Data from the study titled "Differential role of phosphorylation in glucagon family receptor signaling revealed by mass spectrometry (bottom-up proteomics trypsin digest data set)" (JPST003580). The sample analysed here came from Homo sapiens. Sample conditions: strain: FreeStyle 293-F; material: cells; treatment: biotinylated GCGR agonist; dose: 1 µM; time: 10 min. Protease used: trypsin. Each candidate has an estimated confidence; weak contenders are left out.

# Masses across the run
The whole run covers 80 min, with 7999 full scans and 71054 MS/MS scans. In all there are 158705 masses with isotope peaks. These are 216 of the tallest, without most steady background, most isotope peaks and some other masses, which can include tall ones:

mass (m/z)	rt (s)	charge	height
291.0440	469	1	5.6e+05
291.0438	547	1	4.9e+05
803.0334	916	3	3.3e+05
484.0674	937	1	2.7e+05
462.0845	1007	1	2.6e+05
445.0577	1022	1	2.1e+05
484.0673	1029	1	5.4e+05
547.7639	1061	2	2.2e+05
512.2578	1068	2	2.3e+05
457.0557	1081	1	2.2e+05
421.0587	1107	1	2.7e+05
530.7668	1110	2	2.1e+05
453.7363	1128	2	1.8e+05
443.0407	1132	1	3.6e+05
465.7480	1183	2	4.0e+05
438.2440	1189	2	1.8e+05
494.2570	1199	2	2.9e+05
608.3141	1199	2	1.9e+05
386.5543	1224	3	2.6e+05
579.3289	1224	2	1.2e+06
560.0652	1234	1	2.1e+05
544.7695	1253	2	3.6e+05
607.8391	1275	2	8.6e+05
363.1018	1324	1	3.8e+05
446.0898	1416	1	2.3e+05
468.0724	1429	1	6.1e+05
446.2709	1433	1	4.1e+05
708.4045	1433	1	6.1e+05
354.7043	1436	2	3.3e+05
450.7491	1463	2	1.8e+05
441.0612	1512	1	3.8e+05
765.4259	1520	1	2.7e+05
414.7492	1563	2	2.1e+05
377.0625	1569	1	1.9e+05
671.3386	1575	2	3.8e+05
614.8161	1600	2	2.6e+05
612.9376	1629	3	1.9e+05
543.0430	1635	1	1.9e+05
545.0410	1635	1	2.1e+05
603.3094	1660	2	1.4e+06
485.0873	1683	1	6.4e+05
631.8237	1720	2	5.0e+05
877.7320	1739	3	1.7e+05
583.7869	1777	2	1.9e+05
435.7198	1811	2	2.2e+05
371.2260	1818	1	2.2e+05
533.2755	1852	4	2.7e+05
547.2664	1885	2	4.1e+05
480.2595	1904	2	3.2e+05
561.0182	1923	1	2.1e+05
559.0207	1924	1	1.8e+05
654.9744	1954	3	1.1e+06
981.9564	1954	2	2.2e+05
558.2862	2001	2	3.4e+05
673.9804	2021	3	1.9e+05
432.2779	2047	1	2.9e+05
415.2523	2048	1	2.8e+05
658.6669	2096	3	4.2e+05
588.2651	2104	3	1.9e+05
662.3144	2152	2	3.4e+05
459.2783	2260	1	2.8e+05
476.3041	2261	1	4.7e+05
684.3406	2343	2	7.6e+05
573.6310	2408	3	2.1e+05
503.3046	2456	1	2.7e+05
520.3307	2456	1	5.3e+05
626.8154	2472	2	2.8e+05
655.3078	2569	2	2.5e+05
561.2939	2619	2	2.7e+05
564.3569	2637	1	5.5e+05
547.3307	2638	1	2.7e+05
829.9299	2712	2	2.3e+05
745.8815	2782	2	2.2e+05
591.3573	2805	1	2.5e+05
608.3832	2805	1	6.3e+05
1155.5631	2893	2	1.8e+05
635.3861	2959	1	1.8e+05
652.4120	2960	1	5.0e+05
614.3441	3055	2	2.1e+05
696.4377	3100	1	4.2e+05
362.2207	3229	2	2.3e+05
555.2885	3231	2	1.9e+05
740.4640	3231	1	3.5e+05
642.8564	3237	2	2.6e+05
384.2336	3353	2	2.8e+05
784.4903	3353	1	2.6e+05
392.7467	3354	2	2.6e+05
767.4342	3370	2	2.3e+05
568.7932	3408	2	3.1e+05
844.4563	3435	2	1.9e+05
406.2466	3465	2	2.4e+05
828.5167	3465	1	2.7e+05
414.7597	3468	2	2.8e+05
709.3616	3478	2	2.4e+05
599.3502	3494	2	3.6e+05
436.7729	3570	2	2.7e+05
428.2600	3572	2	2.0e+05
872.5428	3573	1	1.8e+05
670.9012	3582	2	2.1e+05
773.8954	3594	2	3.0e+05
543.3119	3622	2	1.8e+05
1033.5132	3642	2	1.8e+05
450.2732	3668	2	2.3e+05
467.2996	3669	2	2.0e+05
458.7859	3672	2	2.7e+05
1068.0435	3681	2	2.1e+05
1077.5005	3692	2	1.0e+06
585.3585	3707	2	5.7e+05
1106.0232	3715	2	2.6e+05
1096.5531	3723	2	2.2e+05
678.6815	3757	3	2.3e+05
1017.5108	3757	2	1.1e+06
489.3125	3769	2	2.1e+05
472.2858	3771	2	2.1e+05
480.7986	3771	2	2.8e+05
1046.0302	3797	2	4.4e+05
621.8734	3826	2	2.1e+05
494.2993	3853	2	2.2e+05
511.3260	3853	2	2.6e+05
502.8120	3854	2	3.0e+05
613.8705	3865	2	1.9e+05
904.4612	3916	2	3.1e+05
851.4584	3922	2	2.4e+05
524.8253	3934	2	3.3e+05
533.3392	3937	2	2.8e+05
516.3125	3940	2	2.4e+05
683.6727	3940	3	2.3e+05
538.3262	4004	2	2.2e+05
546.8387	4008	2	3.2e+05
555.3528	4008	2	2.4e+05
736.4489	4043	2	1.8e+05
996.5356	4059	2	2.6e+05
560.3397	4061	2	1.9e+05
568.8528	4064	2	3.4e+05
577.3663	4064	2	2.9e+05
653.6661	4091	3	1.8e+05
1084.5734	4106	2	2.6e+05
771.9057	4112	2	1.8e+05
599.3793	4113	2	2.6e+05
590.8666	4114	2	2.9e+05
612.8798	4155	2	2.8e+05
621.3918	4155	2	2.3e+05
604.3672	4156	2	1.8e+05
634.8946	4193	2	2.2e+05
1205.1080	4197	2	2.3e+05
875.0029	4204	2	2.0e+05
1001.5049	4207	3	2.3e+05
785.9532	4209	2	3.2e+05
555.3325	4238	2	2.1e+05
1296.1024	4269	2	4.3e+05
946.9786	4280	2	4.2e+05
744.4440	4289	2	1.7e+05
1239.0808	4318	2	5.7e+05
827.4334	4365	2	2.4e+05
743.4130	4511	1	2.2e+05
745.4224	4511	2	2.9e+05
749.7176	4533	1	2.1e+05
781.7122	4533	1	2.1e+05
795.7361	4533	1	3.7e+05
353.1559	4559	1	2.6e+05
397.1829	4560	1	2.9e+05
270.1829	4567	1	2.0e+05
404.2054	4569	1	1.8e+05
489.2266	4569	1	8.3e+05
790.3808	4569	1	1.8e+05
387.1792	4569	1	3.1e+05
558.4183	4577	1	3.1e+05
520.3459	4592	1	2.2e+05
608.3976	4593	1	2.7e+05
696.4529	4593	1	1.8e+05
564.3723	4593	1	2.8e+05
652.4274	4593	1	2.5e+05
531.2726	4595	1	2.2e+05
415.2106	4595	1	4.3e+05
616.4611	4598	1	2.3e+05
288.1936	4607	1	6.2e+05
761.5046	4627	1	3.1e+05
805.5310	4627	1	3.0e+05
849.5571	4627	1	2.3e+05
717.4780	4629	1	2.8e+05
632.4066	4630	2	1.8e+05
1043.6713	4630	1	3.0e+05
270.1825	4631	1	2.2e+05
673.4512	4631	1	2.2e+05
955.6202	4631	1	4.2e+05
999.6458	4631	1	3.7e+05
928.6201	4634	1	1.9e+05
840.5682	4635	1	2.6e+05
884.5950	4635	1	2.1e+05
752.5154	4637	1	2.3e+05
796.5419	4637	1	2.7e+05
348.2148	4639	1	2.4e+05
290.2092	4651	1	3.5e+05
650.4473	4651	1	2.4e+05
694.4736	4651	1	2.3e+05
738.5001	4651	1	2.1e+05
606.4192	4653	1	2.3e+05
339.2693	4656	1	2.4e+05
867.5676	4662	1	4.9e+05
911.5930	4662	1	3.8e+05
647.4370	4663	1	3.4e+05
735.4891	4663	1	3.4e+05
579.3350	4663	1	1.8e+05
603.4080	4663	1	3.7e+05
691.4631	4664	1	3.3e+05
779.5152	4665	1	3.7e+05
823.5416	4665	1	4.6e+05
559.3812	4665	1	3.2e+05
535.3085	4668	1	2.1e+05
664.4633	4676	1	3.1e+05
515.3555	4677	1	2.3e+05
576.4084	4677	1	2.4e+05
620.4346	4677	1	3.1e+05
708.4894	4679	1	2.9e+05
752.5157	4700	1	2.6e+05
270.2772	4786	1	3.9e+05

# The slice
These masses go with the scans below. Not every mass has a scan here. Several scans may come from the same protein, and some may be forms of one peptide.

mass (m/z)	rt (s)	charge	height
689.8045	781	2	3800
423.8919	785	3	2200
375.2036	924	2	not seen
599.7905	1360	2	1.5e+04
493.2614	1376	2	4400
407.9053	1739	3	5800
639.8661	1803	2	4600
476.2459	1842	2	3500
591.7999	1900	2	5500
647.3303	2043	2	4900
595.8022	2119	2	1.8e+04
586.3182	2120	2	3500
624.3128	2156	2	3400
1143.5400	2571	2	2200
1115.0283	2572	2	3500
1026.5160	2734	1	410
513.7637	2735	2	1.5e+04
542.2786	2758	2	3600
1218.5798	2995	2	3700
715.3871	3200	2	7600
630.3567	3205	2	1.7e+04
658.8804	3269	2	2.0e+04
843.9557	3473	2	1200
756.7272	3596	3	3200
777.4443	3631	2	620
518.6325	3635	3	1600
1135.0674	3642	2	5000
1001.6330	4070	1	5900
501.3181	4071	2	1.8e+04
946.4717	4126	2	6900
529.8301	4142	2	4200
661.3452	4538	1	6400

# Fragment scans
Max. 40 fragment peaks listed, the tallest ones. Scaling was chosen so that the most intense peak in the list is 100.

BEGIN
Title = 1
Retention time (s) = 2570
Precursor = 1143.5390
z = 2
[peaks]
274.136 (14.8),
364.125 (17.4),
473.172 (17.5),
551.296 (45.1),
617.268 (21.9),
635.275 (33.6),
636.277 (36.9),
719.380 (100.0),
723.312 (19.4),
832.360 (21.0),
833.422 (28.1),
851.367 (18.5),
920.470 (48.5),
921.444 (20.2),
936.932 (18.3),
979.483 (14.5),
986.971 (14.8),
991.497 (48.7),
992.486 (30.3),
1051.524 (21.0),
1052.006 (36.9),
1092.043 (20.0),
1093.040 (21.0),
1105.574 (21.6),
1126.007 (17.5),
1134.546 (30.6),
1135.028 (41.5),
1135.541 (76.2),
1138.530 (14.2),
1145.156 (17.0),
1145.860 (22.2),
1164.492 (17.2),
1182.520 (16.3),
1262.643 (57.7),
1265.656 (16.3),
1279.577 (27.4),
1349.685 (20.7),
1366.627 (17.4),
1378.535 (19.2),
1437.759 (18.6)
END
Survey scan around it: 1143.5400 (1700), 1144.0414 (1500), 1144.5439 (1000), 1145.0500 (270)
Peaks accounted for:
551.296: y4+
719.380: y6+ +PA
833.422: y7+ +N
920.470: y8+ +S
991.497: y9+ +A
1262.643: y12+ +GTL
1349.685: y13+ +S
635.275: b7+
1182.520: b13+
1366.627: b15+ +LA
617.268: b7-H2O+
832.360: b9-H2O+
1164.492: b13-H2O+
1134.546: parent-H2O++
1135.028: parent-NH3++
ID: (+57.02)-GAGSSAFSQSSGTLASNPATFQR
Confidence: 0.30
Source protein: Decreased expression in renal and prostate cancer protein (DERPC, P0CG12), if the peptide is right

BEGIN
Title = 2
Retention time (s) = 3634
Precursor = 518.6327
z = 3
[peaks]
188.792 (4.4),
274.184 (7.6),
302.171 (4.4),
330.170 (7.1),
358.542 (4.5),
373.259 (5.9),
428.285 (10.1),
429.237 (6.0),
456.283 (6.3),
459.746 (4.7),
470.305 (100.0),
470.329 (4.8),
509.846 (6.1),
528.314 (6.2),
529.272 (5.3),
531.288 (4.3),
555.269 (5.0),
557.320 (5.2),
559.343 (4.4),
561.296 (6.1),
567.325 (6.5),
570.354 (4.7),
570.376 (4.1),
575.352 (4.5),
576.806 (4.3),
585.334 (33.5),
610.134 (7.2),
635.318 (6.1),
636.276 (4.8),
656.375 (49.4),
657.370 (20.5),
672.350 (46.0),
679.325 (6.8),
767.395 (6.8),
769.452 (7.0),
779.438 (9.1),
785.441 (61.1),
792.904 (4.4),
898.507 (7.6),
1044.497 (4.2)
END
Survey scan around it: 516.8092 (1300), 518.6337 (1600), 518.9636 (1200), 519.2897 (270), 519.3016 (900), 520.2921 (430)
Peaks accounted for:
274.184: y2+ +VR
373.259: y3+ +V
470.305: y4+ +P
585.334: y5+ +D
656.375: y6+ +A
769.452: y7+ +L
456.283: b4+
557.320: b5+ +T
672.350: b6+ +D
785.441: b7+ +L
898.507: b8+ +L
567.325: y5-H2O+
428.285: a4+
ID: KLDVTDLLADPVVR
Confidence: 0.99
Source protein: Stearoyl-CoA desaturase 5 (SCD5, Q86SK9)

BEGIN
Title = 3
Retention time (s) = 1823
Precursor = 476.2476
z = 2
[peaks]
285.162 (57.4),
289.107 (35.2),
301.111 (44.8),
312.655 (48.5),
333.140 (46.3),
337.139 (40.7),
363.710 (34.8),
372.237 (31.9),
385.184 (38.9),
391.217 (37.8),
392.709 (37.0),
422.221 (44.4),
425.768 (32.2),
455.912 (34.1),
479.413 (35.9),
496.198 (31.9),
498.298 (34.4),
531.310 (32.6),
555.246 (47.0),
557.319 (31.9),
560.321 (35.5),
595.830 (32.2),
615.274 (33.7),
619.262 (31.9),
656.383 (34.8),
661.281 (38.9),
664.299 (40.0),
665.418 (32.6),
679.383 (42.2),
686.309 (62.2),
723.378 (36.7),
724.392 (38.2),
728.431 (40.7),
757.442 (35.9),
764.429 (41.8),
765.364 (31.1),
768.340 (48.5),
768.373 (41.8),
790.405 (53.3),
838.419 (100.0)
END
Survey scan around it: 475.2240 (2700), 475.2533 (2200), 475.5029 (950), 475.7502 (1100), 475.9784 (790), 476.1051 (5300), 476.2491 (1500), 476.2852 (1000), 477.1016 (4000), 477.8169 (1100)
Peaks accounted for:
560.321: y4+
723.378: y5+ +Y
838.419: y6+ +D
555.246: b4+
ID: LDYYLHK
Confidence: 0.90
Source protein: Transmembrane protein 135 (TMEM135, Q86UB9)

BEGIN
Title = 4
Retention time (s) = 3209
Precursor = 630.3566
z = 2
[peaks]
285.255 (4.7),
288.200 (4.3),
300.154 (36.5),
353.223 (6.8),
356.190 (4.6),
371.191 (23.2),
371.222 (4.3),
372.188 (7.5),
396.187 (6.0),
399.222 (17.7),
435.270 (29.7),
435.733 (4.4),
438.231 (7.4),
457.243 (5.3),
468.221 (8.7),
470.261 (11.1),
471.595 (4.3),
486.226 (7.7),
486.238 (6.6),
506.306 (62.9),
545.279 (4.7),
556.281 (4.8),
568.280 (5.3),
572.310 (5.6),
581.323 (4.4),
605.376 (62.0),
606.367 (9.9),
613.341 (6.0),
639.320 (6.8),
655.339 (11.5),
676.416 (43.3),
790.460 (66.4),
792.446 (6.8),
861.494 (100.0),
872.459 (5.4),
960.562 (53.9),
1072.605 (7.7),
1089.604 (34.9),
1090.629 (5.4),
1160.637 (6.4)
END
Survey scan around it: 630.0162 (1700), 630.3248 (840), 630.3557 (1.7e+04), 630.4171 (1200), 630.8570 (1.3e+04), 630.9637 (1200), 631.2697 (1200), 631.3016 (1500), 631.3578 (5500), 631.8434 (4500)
Peaks accounted for:
288.200: y2+ +IR
435.270: y3+ +F
506.306: y4+ +A
605.376: y5+ +V
676.416: y6+ +A
790.460: y7+ +N
861.494: y8+ +A
960.562: y9+ +V
1089.604: y10+ +E
1160.637: y11+ +A
300.154: b3+ +VAE
399.222: b4+ +V
470.261: b5+ +A
655.339: b7+ +NA
572.310: y11-NH3++
356.190: internal VANA
371.191: internal AEVA
ID: VAEVANAVAFIR
Confidence: 0.99
Source protein: ATP-binding cassette sub-family B member 10, mitochondrial (ABCB10, Q9NRK6)

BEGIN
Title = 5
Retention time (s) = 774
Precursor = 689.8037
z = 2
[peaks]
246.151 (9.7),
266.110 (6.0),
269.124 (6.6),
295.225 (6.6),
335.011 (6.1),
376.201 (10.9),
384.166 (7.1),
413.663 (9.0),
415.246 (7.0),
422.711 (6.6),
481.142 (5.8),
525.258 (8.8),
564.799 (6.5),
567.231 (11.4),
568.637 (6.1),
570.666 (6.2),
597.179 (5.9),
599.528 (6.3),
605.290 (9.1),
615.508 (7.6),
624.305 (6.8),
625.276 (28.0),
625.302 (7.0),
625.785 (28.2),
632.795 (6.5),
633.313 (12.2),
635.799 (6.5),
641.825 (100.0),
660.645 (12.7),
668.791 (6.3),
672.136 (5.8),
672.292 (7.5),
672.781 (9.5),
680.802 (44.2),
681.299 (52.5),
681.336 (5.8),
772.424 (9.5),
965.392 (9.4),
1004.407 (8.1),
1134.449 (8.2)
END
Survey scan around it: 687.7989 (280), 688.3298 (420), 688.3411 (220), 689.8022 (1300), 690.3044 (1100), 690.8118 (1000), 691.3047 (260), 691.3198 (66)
Peaks accounted for:
605.290: y5+
680.802: parent-H2O++
681.299: parent-NH3++
ID: C(+57.02)TPAAAMADVSER
Confidence: 0.60
Source protein: Isoform Long of Mitoregulin (MTLN, Q8NCU8-1), if the peptide is right

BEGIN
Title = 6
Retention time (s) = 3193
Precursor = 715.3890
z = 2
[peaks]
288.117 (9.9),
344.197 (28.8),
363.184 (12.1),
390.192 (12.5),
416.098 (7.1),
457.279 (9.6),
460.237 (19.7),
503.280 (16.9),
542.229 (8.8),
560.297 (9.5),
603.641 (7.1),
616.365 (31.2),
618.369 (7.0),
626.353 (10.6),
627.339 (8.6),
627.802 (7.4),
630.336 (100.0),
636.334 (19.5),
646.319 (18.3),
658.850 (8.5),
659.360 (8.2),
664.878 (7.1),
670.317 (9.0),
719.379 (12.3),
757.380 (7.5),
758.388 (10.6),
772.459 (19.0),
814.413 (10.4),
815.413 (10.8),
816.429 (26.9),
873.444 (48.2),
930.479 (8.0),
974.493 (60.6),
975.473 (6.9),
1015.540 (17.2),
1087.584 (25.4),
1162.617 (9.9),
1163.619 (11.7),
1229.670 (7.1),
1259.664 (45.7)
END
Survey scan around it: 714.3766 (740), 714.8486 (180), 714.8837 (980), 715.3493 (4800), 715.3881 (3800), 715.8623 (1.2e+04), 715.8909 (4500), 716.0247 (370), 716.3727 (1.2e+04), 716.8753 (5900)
Peaks accounted for: none made
ID: unassigned

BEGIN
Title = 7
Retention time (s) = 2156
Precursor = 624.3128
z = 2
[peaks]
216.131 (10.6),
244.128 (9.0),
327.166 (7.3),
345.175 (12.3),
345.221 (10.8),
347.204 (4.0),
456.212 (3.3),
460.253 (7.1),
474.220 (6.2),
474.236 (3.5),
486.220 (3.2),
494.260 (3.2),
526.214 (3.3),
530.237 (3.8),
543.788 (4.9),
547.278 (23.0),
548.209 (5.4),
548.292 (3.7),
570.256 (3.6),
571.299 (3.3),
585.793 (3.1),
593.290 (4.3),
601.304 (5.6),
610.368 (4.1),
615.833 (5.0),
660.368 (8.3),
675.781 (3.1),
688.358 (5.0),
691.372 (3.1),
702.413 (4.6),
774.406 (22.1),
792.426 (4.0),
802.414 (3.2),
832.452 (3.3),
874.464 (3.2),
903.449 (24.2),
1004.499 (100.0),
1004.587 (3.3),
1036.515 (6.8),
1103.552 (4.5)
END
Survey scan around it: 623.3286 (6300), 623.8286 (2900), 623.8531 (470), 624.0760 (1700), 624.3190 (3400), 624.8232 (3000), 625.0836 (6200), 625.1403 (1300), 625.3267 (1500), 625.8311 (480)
Peaks accounted for:
345.221: y3+ +GLR
460.253: y4+ +D
547.278: y5+ +S
660.368: y6+ +L
774.406: y7+ +N
903.449: y8+ +E
1004.499: y9+ +T
1103.552: y10+ +V
244.128: b2+ +(+57.02)-SV
345.175: b3+ +T
474.220: b4+ +E
327.166: b3-H2O+
456.212: b4-H2O+
570.256: b5-H2O+
216.131: a2+
ID: (+57.02)-SVTENLSDGLR
Confidence: 0.80
Source protein: ATP-binding cassette sub-family B member 10, mitochondrial (ABCB10, Q9NRK6), if the peptide is right

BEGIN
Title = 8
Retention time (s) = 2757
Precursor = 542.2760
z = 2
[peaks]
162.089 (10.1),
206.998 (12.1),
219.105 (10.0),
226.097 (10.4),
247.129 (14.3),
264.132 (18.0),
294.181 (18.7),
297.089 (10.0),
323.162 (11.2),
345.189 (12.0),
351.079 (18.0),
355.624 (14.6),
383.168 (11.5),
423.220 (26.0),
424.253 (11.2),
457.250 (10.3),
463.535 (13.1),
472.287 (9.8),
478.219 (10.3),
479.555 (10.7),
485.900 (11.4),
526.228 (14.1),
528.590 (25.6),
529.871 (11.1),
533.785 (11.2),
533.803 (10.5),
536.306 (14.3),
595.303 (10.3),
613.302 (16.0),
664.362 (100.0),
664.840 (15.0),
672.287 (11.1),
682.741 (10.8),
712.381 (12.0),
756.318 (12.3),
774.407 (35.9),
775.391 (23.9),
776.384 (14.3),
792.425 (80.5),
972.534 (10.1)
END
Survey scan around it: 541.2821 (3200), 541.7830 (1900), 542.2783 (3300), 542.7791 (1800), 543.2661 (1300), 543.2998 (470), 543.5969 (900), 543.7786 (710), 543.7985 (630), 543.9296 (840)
Peaks accounted for:
294.181: y2+ +FK
423.220: y3+ +E
536.306: y4+ +L
664.362: y6+ +GA
792.425: y7+ +Q
774.407: y7-H2O+
775.391: y7-NH3+
264.132: a2+
ID: (+57.02)-SFQGALEFK
Confidence: 0.70
Source protein: ATP-binding cassette sub-family B member 10, mitochondrial (ABCB10, Q9NRK6), if the peptide is right

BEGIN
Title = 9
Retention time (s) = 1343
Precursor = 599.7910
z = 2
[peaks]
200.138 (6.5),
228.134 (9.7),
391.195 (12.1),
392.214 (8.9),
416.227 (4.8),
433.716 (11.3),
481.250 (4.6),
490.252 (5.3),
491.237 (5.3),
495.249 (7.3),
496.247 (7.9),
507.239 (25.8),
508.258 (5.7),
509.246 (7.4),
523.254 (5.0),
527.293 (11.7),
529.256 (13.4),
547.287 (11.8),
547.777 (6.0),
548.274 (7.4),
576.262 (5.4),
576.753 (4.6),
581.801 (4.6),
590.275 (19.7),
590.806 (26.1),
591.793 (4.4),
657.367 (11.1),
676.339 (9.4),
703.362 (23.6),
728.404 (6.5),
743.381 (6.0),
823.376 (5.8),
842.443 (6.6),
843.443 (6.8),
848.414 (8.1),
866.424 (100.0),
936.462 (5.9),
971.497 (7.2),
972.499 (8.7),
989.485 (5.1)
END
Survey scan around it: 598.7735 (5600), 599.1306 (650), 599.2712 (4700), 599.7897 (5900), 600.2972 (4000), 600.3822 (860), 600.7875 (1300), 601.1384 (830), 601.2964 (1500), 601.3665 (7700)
Peaks accounted for:
548.274: y5+
676.339: y6+ +Q
823.376: y7+ +M(+15.99)
936.462: y8+ +L
523.254: b4+
ID: VYLM(+15.99)QTSGQR
Confidence: 0.90
Source protein: ATP-binding cassette sub-family B member 10, mitochondrial (ABCB10, Q9NRK6)

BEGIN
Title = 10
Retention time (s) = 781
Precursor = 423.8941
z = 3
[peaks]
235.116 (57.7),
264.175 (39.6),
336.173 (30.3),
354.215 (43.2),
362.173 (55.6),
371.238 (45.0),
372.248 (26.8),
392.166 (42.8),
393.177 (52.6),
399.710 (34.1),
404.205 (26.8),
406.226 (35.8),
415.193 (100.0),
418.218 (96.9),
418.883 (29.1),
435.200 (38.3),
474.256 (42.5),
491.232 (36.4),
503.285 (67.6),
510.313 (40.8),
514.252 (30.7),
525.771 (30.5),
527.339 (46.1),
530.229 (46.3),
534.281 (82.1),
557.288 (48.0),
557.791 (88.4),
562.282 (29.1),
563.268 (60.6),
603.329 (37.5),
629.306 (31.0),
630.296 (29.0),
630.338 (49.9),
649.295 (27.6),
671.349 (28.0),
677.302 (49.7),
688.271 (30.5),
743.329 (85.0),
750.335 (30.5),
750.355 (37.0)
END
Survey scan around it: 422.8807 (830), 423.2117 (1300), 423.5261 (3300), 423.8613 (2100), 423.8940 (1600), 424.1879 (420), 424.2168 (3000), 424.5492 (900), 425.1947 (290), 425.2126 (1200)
Peaks accounted for:
371.238: y3+ +PVR
527.339: y4+ +R
264.175: y4++
557.288: y9++
415.193: b3+ +REE
514.252: b4+ +V
743.329: b6+ +ND
354.215: y3-NH3+
510.313: y4-NH3+
418.218: parent-NH3+++
ID: REEVNDRPVR
Confidence: 0.99
Source protein: Protein PRRC2C (PRRC2C, Q9Y520)

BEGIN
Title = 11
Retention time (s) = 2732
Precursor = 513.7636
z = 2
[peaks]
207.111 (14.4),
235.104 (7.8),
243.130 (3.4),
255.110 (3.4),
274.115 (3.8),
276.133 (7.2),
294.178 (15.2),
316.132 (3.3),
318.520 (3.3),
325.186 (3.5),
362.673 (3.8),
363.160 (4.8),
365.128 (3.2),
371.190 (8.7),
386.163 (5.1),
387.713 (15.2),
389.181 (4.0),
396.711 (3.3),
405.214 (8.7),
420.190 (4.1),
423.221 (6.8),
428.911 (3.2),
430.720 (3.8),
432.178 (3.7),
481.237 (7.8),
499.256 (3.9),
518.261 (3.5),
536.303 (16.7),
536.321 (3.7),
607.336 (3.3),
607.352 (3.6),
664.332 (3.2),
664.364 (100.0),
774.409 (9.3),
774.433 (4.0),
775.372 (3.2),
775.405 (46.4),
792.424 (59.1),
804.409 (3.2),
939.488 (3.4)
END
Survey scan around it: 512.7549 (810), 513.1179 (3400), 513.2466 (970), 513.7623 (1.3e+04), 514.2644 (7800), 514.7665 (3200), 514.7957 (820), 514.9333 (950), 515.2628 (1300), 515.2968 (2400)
Peaks accounted for:
294.178: y2+ +FK
423.221: y3+ +E
536.303: y4+ +L
607.352: y5+ +A
664.364: y6+ +G
792.424: y7+ +Q
396.711: y7++
939.488: y8+ +F
235.104: b2+ +SF
363.160: b3+ +Q
420.190: b4+ +G
405.214: y3-H2O+
774.409: y7-H2O+
775.405: y7-NH3+
387.713: y7-H2O++
207.111: a2+
243.130: internal LE
276.133: internal FQ
371.190: internal GALE
ID: SFQGALEFK
Confidence: 0.99
Source protein: ATP-binding cassette sub-family B member 10, mitochondrial (ABCB10, Q9NRK6)

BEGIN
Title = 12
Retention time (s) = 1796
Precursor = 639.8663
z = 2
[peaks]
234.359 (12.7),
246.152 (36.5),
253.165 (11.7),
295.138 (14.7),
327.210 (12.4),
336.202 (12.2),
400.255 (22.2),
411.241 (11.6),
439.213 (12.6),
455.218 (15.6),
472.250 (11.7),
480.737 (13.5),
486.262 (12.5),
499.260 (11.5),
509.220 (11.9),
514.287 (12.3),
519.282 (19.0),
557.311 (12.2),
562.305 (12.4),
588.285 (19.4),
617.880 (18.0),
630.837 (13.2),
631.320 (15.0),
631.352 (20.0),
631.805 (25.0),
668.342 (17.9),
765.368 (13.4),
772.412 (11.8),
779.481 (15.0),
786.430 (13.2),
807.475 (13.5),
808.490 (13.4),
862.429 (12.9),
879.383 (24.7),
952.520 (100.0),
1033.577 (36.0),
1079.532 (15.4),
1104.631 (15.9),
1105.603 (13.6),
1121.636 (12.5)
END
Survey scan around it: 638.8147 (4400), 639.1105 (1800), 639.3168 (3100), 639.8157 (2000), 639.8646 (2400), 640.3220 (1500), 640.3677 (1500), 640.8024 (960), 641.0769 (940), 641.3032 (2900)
Peaks accounted for:
246.152: y2+ +AR
472.250: y4+ +PE
952.520: y10+
327.210: b2+ +(+57.02)-LR
807.475: b8+
1033.577: b10+ +PE
1104.631: b11+ +A
455.218: y4-NH3+
779.481: a8+
631.352: parent-NH3++
ID: (+57.02)-LRPAAAGLPEAR
Confidence: 0.30
Source protein: ATP-binding cassette sub-family B member 10, mitochondrial (ABCB10, Q9NRK6), if the peptide is right

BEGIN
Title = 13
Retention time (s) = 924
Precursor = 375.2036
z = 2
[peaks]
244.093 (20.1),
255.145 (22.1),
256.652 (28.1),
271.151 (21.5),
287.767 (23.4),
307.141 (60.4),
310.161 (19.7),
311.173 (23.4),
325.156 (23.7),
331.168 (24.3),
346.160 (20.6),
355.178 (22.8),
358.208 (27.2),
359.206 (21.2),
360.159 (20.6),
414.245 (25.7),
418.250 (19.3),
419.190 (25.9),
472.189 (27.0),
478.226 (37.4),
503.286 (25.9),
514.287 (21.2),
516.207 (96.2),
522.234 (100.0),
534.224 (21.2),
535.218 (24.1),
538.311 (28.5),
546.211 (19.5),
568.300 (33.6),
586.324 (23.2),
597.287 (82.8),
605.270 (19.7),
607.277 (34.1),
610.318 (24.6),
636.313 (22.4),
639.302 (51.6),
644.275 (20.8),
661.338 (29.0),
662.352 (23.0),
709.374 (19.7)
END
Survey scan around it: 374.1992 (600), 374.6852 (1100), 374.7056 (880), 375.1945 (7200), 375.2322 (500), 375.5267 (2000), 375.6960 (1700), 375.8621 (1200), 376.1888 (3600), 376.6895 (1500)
Peaks accounted for: none made
ID: unidentified

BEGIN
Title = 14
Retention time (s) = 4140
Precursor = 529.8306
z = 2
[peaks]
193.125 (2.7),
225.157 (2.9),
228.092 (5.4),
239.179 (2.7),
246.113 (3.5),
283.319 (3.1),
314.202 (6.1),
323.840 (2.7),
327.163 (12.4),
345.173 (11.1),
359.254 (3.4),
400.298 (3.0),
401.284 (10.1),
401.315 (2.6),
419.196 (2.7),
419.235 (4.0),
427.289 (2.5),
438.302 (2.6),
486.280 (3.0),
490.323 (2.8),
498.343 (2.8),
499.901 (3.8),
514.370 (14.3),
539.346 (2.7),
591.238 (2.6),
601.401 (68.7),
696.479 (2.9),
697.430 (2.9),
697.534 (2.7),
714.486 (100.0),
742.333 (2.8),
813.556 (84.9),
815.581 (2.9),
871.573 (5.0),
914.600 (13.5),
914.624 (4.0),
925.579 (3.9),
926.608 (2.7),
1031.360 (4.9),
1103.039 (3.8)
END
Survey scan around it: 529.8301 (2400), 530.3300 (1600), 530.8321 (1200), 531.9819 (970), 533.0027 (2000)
Peaks accounted for:
401.284: y3+ +LLR
514.370: y4+ +L
601.401: y5+ +S
714.486: y6+ +L
813.556: y7+ +V
914.600: y8+ +T
345.173: b3+ +(+57.02)-STV
696.479: y6-H2O+
327.163: b3-H2O+
427.289: internal LSLL
ID: (+57.02)-STVLSLLLR
Confidence: 0.80
Source protein: ATP-binding cassette sub-family B member 10, mitochondrial (ABCB10, Q9NRK6), if the peptide is right

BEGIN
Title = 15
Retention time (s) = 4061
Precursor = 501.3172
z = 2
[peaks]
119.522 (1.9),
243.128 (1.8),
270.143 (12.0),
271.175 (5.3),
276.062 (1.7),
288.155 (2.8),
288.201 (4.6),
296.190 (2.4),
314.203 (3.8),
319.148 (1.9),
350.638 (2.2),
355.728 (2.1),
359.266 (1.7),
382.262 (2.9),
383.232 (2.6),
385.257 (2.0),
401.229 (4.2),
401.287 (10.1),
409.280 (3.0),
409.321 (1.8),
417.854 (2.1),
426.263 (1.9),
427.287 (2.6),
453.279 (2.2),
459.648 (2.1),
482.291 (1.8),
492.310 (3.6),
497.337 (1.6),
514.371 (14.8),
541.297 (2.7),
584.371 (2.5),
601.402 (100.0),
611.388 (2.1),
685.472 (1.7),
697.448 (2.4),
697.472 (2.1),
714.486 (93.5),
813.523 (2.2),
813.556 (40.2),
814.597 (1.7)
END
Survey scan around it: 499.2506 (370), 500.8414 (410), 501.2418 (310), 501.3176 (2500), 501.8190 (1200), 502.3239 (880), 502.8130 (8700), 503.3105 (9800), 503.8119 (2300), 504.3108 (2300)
Peaks accounted for:
288.201: y2+ +LR
401.287: y3+ +L
514.371: y4+ +L
601.402: y5+ +S
714.486: y6+ +L
813.556: y7+ +V
288.155: b3+ +STV
271.175: y2-NH3+
584.371: y5-NH3+
270.143: b3-H2O+
383.232: b4-H2O+
492.310: parent-H2O++
427.287: internal LSLL
ID: STVLSLLLR
Confidence: 0.99
Source protein: ATP-binding cassette sub-family B member 10, mitochondrial (ABCB10, Q9NRK6)

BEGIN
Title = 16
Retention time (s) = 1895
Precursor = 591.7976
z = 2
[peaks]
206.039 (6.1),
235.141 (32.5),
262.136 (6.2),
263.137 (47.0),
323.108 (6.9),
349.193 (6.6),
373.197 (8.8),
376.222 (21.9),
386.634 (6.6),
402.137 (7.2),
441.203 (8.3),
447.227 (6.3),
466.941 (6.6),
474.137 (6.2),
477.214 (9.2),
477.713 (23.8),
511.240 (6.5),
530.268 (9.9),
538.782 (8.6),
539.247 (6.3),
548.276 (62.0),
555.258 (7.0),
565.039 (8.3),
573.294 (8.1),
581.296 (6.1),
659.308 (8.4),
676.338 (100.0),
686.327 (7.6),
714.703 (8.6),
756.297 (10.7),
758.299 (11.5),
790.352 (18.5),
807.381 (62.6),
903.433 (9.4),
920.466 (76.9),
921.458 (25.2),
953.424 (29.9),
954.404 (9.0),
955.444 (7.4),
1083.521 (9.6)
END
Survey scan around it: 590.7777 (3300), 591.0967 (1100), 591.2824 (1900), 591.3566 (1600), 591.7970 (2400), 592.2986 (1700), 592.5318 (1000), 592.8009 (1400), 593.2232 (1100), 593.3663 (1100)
Compared with scan 9, this peptide measures about 15.99 Da lighter. Shared peaks include scan 9's y5+ and y6+. Shifted by that mass: that scan's y7+ to 807.381, y8+ to 920.466.
Peaks accounted for:
447.227: y4+
548.276: y5+ +T
676.338: y6+ +Q
807.381: y7+ +M
920.466: y8+ +L
1083.521: y9+ +Y
263.137: b2+ +VY
376.222: b3+ +L
530.268: y5-H2O+
659.308: y6-NH3+
790.352: y7-NH3+
903.433: y8-NH3+
235.141: a2+
ID: VYLMQTSGQR
Confidence: 0.99
Source protein: ATP-binding cassette sub-family B member 10, mitochondrial (ABCB10, Q9NRK6)

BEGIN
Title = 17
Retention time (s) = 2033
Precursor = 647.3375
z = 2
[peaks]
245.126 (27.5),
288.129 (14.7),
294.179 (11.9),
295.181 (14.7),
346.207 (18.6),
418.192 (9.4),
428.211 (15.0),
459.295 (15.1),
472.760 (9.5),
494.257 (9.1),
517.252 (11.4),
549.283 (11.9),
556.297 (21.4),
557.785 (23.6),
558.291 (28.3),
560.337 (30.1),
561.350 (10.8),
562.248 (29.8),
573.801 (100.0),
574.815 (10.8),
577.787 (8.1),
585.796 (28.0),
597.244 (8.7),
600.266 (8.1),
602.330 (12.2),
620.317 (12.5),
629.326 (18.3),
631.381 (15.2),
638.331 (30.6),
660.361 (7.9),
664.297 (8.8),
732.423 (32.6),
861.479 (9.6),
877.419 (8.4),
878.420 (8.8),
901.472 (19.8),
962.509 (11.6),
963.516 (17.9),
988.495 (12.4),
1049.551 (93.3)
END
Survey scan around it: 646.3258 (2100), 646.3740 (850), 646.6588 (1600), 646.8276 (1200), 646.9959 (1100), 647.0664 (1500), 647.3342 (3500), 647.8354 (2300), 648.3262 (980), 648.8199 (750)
Peaks accounted for:
346.207: y3+ +AQK
459.295: y4+ +L
560.337: y5+ +T
631.381: y6+ +A
732.423: y7+ +T
861.479: y8+ +E
962.509: y9+ +T
1049.551: y10+ +S
573.801: y11++ +P
245.126: b2+ +FP
562.248: b5+ +STE
472.760: y9-H2O++
638.331: parent-H2O++
ID: FPSTETATLAQK
Confidence: 0.99
Source protein: Protein PRRC2C (PRRC2C, Q9Y520)

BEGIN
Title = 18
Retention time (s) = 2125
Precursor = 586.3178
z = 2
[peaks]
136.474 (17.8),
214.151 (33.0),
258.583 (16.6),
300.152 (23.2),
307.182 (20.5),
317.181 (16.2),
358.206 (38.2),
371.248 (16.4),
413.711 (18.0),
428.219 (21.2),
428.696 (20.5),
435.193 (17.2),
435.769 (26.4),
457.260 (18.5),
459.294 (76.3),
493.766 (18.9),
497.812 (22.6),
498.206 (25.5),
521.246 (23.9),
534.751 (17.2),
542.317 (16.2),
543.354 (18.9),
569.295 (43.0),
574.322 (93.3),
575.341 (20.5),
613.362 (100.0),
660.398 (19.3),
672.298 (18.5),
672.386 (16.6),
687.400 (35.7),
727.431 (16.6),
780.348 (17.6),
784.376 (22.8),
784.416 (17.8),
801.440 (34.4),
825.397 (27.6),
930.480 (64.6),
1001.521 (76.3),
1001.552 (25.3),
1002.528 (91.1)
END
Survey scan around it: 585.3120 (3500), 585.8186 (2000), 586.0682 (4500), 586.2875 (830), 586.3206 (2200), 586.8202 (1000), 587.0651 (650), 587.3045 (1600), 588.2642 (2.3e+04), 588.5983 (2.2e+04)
Peaks accounted for:
459.294: y4+
574.322: y5+ +D
687.400: y6+ +I
801.440: y7+ +N
930.480: y8+ +E
1001.521: y9+ +A
784.376: b7+
784.416: y7-NH3+
214.151: a2+
300.152: internal IDA
1002.528: y9+ iso1
ID: (+57.02)-LAENIDAQLK
Confidence: 0.90
Source protein: Nuclear pore glycoprotein p62 (NUP62, P37198)

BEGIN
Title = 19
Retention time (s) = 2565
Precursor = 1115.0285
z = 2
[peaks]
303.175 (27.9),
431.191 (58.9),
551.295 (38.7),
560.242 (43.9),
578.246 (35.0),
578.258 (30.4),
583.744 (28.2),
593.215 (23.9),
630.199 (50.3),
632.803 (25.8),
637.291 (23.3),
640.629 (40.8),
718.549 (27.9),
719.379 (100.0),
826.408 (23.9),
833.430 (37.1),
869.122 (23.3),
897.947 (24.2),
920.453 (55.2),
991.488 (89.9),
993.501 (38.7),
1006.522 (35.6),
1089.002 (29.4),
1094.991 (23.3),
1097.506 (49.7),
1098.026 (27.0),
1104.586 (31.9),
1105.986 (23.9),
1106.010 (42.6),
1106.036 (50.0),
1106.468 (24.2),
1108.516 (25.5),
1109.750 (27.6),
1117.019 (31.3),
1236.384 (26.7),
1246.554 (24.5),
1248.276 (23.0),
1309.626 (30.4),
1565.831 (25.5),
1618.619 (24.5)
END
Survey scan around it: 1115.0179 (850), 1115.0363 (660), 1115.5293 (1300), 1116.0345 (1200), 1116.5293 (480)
Peaks accounted for:
303.175: y2+ +QR
551.295: y4+ +TF
719.379: y6+ +PA
833.430: y7+ +N
920.453: y8+ +S
991.488: y9+ +A
1104.586: y10+ +L
826.408: y16++
431.191: b6+
578.258: b7+ +F
1309.626: b15+
560.242: b7-H2O+
1106.036: parent-H2O++
ID: GAGSSAFSQSSGTLASNPATFQR
Confidence: 0.90
Source protein: Decreased expression in renal and prostate cancer protein (DERPC, P0CG12)

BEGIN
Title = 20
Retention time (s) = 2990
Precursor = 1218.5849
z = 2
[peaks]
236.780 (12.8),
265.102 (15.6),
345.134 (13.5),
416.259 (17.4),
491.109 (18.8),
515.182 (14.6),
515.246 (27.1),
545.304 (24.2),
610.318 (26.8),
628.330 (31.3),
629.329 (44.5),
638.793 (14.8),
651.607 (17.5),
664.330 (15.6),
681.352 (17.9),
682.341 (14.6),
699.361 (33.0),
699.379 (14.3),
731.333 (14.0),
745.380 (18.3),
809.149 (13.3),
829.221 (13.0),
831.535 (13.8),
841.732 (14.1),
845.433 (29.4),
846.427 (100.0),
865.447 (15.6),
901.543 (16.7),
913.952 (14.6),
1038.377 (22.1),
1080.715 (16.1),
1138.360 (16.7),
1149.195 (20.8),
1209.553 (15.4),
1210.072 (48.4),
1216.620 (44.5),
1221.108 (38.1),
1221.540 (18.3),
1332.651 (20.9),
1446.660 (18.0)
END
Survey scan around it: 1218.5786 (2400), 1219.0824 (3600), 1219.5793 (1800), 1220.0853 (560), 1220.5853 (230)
Peaks accounted for:
416.259: y3+ +IQR
545.304: y4+ +E
745.380: y6+ +AE
846.427: y7+ +T
1216.620: y11+
1446.660: y13+ +DD
515.246: b5+
628.330: b6+ +I
699.361: b7+ +A
610.318: b6-H2O+
681.352: b7-H2O+
682.341: b7-NH3+
1209.553: parent-H2O++
1210.072: parent-NH3++
ID: SIAENIAYGADDPSSVTAEEIQR
Confidence: 0.90
Source protein: ATP-binding cassette sub-family B member 10, mitochondrial (ABCB10, Q9NRK6)

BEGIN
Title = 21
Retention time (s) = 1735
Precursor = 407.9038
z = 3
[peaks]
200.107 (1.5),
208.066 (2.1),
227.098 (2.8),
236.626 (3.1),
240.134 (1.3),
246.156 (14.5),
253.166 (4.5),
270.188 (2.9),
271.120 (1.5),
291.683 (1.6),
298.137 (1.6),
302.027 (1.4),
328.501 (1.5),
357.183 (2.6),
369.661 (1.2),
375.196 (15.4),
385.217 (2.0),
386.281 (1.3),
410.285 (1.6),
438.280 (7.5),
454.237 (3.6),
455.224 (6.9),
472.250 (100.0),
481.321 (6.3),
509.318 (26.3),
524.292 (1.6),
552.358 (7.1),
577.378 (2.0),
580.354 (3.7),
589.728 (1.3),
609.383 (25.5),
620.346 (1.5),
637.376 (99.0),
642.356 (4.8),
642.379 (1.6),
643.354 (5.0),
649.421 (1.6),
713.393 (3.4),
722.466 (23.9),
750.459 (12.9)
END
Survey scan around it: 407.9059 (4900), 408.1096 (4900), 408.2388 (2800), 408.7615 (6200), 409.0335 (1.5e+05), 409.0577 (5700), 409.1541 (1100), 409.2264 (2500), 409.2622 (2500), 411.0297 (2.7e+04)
Peaks accounted for:
246.156: y2+ +AR
375.196: y3+ +E
472.250: y4+ +P
236.626: y4++
642.356: y6+ +GL
713.393: y7+ +A
270.188: b2+ +LR
438.280: b4+ +PA
509.318: b5+ +A
580.354: b6+ +A
637.376: b7+ +G
750.459: b8+ +L
357.183: y3-H2O+
454.237: y4-H2O+
455.224: y4-NH3+
253.166: b2-NH3+
620.346: b7-NH3+
410.285: a4+
481.321: a5+
552.358: a6+
609.383: a7+
722.466: a8+
240.134: internal PAA
298.137: internal PEA
ID: LRPAAAGLPEAR
Confidence: 0.99
Source protein: ATP-binding cassette sub-family B member 10, mitochondrial (ABCB10, Q9NRK6)

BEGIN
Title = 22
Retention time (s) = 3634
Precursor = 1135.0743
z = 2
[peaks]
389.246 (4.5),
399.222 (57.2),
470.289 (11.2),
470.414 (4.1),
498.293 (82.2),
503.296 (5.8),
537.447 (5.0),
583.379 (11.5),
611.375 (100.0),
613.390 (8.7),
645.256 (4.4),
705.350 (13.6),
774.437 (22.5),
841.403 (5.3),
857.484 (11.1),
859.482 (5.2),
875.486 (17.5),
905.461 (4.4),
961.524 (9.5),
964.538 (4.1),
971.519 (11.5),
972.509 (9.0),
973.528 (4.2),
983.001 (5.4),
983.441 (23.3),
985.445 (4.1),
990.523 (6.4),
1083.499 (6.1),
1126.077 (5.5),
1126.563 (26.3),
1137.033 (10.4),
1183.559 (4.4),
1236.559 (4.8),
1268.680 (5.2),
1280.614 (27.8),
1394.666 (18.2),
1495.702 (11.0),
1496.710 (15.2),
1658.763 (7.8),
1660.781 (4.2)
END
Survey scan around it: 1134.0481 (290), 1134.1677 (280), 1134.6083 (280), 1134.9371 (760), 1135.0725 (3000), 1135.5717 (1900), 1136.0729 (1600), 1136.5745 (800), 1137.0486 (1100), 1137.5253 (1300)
Peaks accounted for:
389.246: y3+ +LTR
503.296: y4+ +N
705.350: y6+ +SD
983.441: y8+ +DY
1183.559: y10+ +TV
1280.614: y11+ +P
1394.666: y12+ +N
1495.702: y13+ +T
1658.763: y14+ +Y
399.222: b3+ +(+57.02)-IID
498.293: b4+ +V
611.375: b5+ +I
774.437: b6+ +Y
875.486: b7+ +T
857.484: b7-H2O+
971.519: b8-H2O+
972.509: b8-NH3+
1268.680: b11-H2O+
583.379: a5+
1126.077: parent-H2O++
1126.563: parent-NH3++
1496.710: y13+ iso1
ID: (+57.02)-IIDVIYTNPTVDYSDNLTR
Confidence: 0.75
Source protein: ATP-binding cassette sub-family B member 10, mitochondrial (ABCB10, Q9NRK6), if the peptide is right

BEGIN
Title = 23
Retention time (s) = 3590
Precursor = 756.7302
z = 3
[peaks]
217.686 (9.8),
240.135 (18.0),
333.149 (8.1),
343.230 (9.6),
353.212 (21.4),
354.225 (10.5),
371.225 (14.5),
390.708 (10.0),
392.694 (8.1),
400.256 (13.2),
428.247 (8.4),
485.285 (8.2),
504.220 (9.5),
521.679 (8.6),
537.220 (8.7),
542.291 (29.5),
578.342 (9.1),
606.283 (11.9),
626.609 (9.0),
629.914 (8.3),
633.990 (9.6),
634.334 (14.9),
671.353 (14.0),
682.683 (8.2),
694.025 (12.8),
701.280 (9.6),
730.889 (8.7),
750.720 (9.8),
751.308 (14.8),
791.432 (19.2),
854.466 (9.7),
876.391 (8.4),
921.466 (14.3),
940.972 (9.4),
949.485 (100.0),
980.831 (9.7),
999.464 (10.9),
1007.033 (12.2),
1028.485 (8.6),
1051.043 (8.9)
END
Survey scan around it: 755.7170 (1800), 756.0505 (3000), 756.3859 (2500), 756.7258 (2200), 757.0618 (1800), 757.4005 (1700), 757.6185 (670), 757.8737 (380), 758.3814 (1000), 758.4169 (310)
Peaks accounted for:
542.291: y11++
791.432: y17++
949.485: y21++
371.225: b4+
428.247: b5+ +G
940.972: y21-NH3++
240.135: b3-H2O+
353.212: b4-H2O+
343.230: a4+
400.256: a5+
750.720: parent-H2O+++
ID: GLSLGGSDGGASILDLHSGALSVGK
Confidence: 0.60
Source protein: 2-oxoglutarate and iron-dependent oxygenase domain-containing protein 3 (OGFOD3, Q6PK18), if the peptide is right

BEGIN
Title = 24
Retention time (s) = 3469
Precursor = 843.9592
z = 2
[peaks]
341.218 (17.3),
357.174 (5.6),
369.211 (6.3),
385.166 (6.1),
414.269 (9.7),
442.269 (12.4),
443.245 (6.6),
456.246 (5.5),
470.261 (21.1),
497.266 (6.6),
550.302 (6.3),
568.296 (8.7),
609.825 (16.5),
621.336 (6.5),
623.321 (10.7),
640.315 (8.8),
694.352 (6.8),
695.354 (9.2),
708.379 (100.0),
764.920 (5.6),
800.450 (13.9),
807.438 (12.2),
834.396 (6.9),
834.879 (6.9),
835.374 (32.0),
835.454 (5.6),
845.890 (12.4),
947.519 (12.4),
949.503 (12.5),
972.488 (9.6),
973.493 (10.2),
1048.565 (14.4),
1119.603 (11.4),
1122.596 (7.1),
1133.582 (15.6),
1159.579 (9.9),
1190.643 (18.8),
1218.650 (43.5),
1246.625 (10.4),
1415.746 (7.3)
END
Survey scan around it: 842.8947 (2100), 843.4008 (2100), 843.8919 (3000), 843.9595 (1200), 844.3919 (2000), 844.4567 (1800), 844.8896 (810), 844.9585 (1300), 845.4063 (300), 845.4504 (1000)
Peaks accounted for:
414.269: y4+
800.450: y8+
947.519: y9+ +F
1048.565: y10+ +T
1119.603: y11+ +A
1190.643: y12+ +A
1415.746: y14+ +PQ
708.379: y14++
764.920: y15++ +L
369.211: b4+
497.266: b5+ +Q
550.302: b6-H2O+
621.336: b7-H2O+
341.218: a4+
ID: ASLPQAATFGELSGPLK
Confidence: 0.99
Source protein: Genetic suppressor element 1 (GSE1, Q14687)

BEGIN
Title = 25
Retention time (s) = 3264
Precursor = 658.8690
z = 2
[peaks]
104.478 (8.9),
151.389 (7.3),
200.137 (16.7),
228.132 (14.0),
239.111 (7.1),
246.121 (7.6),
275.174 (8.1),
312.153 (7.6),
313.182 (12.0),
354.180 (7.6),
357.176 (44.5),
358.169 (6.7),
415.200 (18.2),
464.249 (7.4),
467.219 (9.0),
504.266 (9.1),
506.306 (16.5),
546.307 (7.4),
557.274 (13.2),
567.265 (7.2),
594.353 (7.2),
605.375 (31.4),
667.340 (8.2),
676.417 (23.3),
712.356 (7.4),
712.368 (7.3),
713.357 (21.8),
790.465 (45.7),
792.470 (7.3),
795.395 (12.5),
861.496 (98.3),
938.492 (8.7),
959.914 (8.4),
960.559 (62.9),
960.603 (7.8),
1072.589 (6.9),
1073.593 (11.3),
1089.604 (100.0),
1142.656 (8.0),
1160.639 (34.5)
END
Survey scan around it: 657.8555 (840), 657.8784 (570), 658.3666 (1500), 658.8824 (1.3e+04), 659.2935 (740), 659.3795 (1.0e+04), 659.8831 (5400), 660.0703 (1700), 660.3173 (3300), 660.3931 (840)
Against scan 4, this peptide measures about 57.02 Da heavier. Recurring here: scan 4's y4+, y5+, y6+, y7+, y8+, y9+, y10+ and y11+. Shifted by that mass: scan 4's b3+ to 357.176, b7+ to 712.368.
Peaks accounted for:
506.306: y4+
605.375: y5+ +V
676.417: y6+ +A
790.465: y7+ +N
861.496: y8+ +A
960.559: y9+ +V
1089.604: y10+ +E
1160.639: y11+ +A
228.132: b2+ +(+57.02)-VA
357.176: b3+ +E
712.368: b7+
1072.589: y10-NH3+
200.137: a2+
ID: (+57.02)-VAEVANAVAFIR
Confidence: 0.85
Source protein: ATP-binding cassette sub-family B member 10, mitochondrial (ABCB10, Q9NRK6)

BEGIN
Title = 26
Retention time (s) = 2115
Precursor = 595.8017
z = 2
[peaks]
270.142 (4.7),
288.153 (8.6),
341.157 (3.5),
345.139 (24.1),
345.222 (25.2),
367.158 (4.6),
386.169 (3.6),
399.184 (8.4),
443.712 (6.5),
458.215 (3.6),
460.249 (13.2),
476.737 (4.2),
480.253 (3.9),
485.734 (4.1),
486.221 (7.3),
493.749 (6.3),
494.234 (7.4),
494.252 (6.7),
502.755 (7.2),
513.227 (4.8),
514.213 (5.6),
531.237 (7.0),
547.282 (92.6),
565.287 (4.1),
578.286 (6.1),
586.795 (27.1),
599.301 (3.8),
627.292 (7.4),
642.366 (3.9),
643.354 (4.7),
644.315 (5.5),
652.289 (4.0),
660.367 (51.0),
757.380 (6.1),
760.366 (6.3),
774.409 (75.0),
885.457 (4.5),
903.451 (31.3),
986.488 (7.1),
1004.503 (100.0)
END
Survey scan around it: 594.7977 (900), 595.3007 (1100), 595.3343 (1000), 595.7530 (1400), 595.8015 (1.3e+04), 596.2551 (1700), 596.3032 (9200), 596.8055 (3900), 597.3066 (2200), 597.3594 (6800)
Peaks accounted for:
345.222: y3+ +GLR
460.249: y4+ +D
547.282: y5+ +S
660.367: y6+ +L
774.409: y7+ +N
903.451: y8+ +E
1004.503: y9+ +T
502.755: y9++
288.153: b3+ +SVT
531.237: b5+ +EN
644.315: b6+ +L
642.366: y6-H2O+
757.380: y7-NH3+
885.457: y8-H2O+
443.712: y8-NH3++
986.488: y9-H2O+
493.749: y9-H2O++
494.234: y9-NH3++
270.142: b3-H2O+
399.184: b4-H2O+
513.227: b5-H2O+
514.213: b5-NH3+
627.292: b6-NH3+
586.795: parent-H2O++
345.139: internal TEN
494.252: y9-H2O++ iso1
ID: SVTENLSDGLR
Confidence: 0.99
Source protein: ATP-binding cassette sub-family B member 10, mitochondrial (ABCB10, Q9NRK6)

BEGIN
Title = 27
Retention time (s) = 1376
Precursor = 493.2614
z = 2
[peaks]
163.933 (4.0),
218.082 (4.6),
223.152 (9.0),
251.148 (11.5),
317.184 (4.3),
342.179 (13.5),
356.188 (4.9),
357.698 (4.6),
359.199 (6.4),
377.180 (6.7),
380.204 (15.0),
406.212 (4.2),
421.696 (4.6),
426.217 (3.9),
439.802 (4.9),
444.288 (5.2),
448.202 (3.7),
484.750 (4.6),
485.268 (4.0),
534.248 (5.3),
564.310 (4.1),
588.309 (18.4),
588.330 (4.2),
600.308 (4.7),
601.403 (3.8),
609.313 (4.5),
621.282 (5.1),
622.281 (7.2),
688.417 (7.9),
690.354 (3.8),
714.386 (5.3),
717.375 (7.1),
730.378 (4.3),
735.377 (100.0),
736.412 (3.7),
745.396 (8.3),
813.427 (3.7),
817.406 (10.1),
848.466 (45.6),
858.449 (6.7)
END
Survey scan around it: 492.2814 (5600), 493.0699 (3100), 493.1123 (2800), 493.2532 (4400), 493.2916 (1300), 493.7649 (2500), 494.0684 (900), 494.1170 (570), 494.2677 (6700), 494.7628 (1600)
Peaks accounted for:
359.199: y3+ +PSR
588.309: y5+ +TQ
735.377: y6+ +F
848.466: y7+ +L
251.148: b2+ +HL
406.212: b7++
342.179: y3-NH3+
717.375: y6-H2O+
380.204: b3-H2O+
609.313: b5-H2O+
223.152: a2+
484.750: parent-NH3++
377.180: internal FTQ
ID: HLFTQPSR
Confidence: 0.99
Source protein: Transmembrane protein 135 (TMEM135, Q86UB9)

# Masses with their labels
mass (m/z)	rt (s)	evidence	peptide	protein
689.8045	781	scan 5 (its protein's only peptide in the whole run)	C(+57.02)TPAAAMADVSER (uncertain)	MTLN, if the peptide is right (rests on one peptide)
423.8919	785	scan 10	REEVNDRPVR	PRRC2C
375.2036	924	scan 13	unassigned	-
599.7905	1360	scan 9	VYLM(+15.99)QTSGQR	ABCB10
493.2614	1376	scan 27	HLFTQPSR	TMEM135
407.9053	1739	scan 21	LRPAAAGLPEAR	ABCB10
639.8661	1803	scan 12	(+57.02)-LRPAAAGLPEAR (only a guess)	ABCB10, if the peptide is right
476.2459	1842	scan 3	LDYYLHK	TMEM135
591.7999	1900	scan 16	VYLMQTSGQR	ABCB10
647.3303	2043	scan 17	FPSTETATLAQK	PRRC2C
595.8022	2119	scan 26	SVTENLSDGLR	ABCB10
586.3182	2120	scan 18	(+57.02)-LAENIDAQLK	NUP62
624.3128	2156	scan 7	(+57.02)-SVTENLSDGLR (uncertain)	ABCB10, if the peptide is right
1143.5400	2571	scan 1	(+57.02)-GAGSSAFSQSSGTLASNPATFQR (only a guess)	DERPC, if the peptide is right
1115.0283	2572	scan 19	GAGSSAFSQSSGTLASNPATFQR	DERPC
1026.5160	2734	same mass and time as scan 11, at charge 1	SFQGALEFK	ABCB10
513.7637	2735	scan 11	SFQGALEFK	ABCB10
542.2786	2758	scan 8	(+57.02)-SFQGALEFK (uncertain)	ABCB10, if the peptide is right
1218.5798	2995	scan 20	SIAENIAYGADDPSSVTAEEIQR	ABCB10
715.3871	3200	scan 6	unassigned	-
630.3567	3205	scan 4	VAEVANAVAFIR	ABCB10
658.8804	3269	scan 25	(+57.02)-VAEVANAVAFIR	ABCB10
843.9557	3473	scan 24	ASLPQAATFGELSGPLK	GSE1
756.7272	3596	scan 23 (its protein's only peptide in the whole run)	GLSLGGSDGGASILDLHSGALSVGK (uncertain)	OGFOD3, if the peptide is right (rests on one peptide)
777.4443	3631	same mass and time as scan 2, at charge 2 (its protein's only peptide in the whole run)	KLDVTDLLADPVVR	SCD5 (rests on one peptide)
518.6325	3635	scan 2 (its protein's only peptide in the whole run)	KLDVTDLLADPVVR	SCD5 (rests on one peptide)
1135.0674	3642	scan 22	(+57.02)-IIDVIYTNPTVDYSDNLTR (uncertain)	ABCB10, if the peptide is right
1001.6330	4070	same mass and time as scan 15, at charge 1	STVLSLLLR	ABCB10
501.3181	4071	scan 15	STVLSLLLR	ABCB10
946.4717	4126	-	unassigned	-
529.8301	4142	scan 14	(+57.02)-STVLSLLLR (uncertain)	ABCB10, if the peptide is right
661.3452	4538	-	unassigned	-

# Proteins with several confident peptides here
- Scans 3 and 27: 2 peptides of Transmembrane protein 135 (TMEM135, Q86UB9). These scans cover residues 57-63 and 280-287 of its 458 residues.
- Scans 4, 9, 11, 15, 16, 20, 21, 25 and 26: 7 peptides of ATP-binding cassette sub-family B member 10, mitochondrial (ABCB10, Q9NRK6). These scans cover residues 147-158, 233-242, 285-295, 487-495, 534-542 and 583-617 of its 738 residues. Scans 7, 8, 12, 14 and 22 may belong here too.
- Scans 10 and 17: 2 peptides of Protein PRRC2C (PRRC2C, Q9Y520). These scans cover residues 1002-1011 and 1087-1098 of its 2896 residues.